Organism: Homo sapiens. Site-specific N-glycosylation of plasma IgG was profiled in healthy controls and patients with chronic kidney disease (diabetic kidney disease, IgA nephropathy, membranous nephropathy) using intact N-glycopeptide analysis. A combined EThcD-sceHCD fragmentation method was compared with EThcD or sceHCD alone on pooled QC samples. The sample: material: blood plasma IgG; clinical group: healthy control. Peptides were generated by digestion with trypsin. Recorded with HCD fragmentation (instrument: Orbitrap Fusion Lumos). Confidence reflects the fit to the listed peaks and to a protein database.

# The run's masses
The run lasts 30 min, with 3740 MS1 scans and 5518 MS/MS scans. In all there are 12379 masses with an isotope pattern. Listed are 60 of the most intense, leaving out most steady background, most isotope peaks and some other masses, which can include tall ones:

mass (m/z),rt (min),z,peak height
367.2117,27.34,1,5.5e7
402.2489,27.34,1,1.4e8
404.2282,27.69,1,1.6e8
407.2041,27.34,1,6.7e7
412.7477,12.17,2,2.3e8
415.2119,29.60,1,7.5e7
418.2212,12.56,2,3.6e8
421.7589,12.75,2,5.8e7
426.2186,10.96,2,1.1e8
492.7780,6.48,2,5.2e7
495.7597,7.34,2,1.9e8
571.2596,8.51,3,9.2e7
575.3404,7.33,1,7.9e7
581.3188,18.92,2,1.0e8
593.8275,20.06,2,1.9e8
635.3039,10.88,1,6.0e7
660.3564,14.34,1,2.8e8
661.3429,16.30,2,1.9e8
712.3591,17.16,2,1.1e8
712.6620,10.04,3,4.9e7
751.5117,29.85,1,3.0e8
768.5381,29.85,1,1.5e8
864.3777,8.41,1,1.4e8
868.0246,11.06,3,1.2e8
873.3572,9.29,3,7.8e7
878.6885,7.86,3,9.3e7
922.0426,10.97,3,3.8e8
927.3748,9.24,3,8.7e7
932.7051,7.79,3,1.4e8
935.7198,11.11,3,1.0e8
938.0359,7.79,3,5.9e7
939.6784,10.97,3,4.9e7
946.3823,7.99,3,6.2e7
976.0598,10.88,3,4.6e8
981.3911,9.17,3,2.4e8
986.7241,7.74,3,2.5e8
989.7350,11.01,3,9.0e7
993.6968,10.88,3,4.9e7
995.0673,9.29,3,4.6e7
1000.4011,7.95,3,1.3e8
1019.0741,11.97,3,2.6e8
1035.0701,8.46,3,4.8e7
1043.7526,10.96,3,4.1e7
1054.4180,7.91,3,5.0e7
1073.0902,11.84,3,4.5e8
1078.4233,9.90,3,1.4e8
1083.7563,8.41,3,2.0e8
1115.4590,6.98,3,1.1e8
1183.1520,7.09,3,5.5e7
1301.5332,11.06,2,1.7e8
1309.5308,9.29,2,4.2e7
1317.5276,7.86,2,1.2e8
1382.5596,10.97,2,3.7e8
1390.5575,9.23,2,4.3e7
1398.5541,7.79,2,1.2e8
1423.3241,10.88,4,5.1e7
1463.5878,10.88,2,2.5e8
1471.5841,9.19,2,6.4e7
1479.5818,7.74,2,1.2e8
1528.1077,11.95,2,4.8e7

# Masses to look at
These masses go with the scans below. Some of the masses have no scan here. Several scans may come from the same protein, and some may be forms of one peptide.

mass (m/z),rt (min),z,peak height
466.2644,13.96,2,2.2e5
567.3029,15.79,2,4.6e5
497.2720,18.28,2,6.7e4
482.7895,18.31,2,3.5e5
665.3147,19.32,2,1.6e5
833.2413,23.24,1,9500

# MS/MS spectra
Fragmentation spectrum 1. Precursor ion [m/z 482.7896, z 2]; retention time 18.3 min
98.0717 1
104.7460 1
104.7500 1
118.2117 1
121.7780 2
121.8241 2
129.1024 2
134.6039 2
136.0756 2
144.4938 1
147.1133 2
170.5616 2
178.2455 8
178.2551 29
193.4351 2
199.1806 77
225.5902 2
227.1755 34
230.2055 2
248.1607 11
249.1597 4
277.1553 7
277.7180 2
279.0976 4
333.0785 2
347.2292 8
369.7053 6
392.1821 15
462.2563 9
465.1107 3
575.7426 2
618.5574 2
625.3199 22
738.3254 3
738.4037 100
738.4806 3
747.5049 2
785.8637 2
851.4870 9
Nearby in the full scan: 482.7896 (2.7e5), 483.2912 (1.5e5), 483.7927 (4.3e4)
ID: not identified

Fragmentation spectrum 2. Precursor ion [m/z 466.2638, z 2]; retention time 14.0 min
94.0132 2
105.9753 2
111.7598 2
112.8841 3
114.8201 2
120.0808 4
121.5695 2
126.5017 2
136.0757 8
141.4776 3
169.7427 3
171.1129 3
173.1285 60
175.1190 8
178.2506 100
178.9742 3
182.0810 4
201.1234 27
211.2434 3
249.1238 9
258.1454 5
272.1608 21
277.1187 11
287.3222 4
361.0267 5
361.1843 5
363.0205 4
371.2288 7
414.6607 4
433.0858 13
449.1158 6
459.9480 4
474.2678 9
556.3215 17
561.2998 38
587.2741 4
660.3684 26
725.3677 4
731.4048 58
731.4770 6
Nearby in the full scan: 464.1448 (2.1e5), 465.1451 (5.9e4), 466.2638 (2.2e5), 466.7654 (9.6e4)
ID: SLAVSLGER
Probability: 99%
From: Immunoglobulin kappa variable 4-1 (IGKV4-1, P06312)
Assigned peaks:
175.1190	y1
361.1843	y3
474.2678	y4
561.2998	y5
660.3684	y6
731.4048	y7
201.1234	b2
272.1608	b3
371.2288	b4
173.1285	a2
171.1129	internal-AV
258.1454	internal-AVS

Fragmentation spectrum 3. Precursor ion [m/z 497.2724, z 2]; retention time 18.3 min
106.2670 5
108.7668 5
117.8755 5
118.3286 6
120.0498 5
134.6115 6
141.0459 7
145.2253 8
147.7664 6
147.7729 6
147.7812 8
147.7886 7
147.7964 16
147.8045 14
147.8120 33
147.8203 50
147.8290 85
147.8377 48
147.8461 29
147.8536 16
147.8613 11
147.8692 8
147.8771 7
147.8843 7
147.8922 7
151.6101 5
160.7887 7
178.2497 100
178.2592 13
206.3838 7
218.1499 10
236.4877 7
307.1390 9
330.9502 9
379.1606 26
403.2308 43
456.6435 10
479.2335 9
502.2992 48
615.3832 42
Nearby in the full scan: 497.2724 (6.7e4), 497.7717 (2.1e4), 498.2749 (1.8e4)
ID: FSGSLIGNKA
Probability: 20%
Also possible: FSGSILGNKA (confidence 20%)
The sequence fits with Ile and with Leu.
From: Immunoglobulin lambda variable 8-61 (IGLV8-61, A0A075B6I0), if the peptide is right
Assigned peaks for the leading candidate:
218.1499	y2
502.2992	y5
615.3832	y6
379.1606	b4

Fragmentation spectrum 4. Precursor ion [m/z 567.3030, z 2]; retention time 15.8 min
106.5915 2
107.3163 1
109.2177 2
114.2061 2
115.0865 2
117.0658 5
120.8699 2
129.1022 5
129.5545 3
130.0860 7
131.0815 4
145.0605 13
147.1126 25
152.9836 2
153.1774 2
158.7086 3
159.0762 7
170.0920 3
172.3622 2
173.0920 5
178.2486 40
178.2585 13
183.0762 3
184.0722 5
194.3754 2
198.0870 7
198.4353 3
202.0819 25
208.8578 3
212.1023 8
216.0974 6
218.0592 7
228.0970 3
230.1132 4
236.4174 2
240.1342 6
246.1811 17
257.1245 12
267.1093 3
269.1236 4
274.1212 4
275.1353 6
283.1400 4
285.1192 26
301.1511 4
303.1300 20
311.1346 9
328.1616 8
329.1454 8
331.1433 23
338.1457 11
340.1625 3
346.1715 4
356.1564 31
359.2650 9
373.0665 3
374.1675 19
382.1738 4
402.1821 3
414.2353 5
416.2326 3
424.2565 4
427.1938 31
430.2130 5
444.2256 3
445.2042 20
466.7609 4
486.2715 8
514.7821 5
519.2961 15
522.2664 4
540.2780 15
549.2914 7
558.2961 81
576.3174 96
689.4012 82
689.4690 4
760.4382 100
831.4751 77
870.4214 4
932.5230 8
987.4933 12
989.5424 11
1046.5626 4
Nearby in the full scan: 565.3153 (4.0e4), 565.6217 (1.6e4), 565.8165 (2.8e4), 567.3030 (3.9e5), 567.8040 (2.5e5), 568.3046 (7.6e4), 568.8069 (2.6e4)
ID: SGGTAALGC[Carbamidomethyl]LVK
Probability: 99%
From: Immunoglobulin gamma-1 heavy chain (P0DOX5) (or a close relative)
Assigned peaks:
147.1126	y1
246.1811	y2
359.2650	y3
519.2961	y4
576.3174	y5
689.4012	y6
760.4382	y7
831.4751	y8
932.5230	y9
466.7609	y9^2+
989.5424	y10
1046.5626	y11
145.0605	b2
202.0819	b3
303.1300	b4
374.1675	b5
445.2042	b6
987.4933	b11
129.1022	y1-H2O
130.0860	y1-NH3
486.2715	y10-H2O^2+
514.7821	y11-H2O^2+
184.0722	b3-H2O
285.1192	b4-H2O
356.1564	b5-H2O
427.1938	b6-H2O
540.2780	b7-H2O
870.4214	b10-H2O
117.0658	a2
275.1353	a4
346.1715	a5
131.0815	internal-GT-CO
159.0762	internal-GT
173.0920	internal-TA
198.0870	internal-GGT-H2O
212.1023	internal-GTA-H2O
216.0974	internal-GGT
218.0592	internal-GC[Carbamidomethyl]
230.1132	internal-GTA
274.1212	internal-C[Carbamidomethyl]L
301.1511	internal-GTAA
331.1433	internal-LGC[Carbamidomethyl]
402.1821	internal-ALGC[Carbamidomethyl]
430.2130	internal-GC[Carbamidomethyl]LV
444.2256	internal-LGC[Carbamidomethyl]L

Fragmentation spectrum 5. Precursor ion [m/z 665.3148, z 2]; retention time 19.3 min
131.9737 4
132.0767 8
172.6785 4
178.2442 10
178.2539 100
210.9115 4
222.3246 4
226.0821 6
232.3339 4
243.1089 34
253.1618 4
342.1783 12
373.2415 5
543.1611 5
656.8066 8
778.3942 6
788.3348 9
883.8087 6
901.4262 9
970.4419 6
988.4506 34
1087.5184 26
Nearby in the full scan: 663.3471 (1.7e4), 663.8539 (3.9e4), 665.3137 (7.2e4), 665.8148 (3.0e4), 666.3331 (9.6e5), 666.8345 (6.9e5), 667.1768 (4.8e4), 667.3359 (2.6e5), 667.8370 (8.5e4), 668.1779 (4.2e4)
ID: GNVAVTVSGHTC[Carbamidomethyl]Q
Probability: 35%
Also possible: GNAVVTVSGHTC[Carbamidomethyl]Q (confidence 25%)
The peaks leave doubt about the order of one residue pair.
From: Plasminogen (PLG, P00747), if the peptide is right
Assigned peaks for the leading candidate:
788.3348	y7
988.4506	y9
342.1783	b4
970.4419	y9-H2O
656.8066	precursor-NH3^2+

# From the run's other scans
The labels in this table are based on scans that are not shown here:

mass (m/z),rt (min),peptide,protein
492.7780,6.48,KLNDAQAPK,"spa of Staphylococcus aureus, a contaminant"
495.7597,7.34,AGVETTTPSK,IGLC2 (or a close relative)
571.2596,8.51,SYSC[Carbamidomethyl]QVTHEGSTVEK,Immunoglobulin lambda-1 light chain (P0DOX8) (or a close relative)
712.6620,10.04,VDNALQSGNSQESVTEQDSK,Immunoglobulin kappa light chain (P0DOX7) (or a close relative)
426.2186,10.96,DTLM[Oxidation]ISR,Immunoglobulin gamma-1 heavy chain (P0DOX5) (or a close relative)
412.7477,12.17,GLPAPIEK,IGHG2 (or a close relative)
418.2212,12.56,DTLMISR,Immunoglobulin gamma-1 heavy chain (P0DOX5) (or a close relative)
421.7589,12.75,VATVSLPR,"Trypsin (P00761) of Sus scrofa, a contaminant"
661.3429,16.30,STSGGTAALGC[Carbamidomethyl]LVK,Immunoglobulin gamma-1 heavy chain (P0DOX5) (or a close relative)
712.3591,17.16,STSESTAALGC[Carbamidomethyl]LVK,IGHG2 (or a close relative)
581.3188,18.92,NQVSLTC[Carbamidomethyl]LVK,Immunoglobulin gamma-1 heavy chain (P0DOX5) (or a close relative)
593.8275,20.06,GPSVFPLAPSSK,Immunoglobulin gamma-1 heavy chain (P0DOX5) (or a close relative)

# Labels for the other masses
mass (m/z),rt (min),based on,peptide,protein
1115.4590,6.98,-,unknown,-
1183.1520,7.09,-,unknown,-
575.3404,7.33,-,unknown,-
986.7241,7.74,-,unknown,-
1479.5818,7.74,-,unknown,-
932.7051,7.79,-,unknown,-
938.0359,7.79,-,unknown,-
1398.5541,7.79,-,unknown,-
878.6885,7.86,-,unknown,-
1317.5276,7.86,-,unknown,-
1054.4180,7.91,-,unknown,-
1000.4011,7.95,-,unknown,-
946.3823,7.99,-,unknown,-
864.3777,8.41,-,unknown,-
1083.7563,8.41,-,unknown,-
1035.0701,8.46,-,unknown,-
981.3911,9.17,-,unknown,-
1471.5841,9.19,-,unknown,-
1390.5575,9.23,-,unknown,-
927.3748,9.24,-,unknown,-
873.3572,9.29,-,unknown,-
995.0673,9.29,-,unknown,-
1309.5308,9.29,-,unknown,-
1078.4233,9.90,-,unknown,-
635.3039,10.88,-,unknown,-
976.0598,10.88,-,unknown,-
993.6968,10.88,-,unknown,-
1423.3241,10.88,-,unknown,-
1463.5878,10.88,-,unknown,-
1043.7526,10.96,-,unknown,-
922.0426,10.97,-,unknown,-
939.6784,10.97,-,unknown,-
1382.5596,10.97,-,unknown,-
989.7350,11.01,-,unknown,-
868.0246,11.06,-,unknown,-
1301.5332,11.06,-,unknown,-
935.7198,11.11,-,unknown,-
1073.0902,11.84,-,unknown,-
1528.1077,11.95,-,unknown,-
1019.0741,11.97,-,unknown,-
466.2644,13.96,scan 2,SLAVSLGER,IGKV4-1
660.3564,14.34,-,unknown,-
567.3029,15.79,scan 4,SGGTAALGC[Carbamidomethyl]LVK,Immunoglobulin gamma-1 heavy chain (P0DOX5) (or a close relative)
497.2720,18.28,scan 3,FSGSLIGNKA (only a guess),"IGLV8-61, if the peptide is right"
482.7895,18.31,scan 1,unknown,-
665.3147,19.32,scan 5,GNVAVTVSGHTC[Carbamidomethyl]Q (only a guess),"PLG, if the peptide is right"
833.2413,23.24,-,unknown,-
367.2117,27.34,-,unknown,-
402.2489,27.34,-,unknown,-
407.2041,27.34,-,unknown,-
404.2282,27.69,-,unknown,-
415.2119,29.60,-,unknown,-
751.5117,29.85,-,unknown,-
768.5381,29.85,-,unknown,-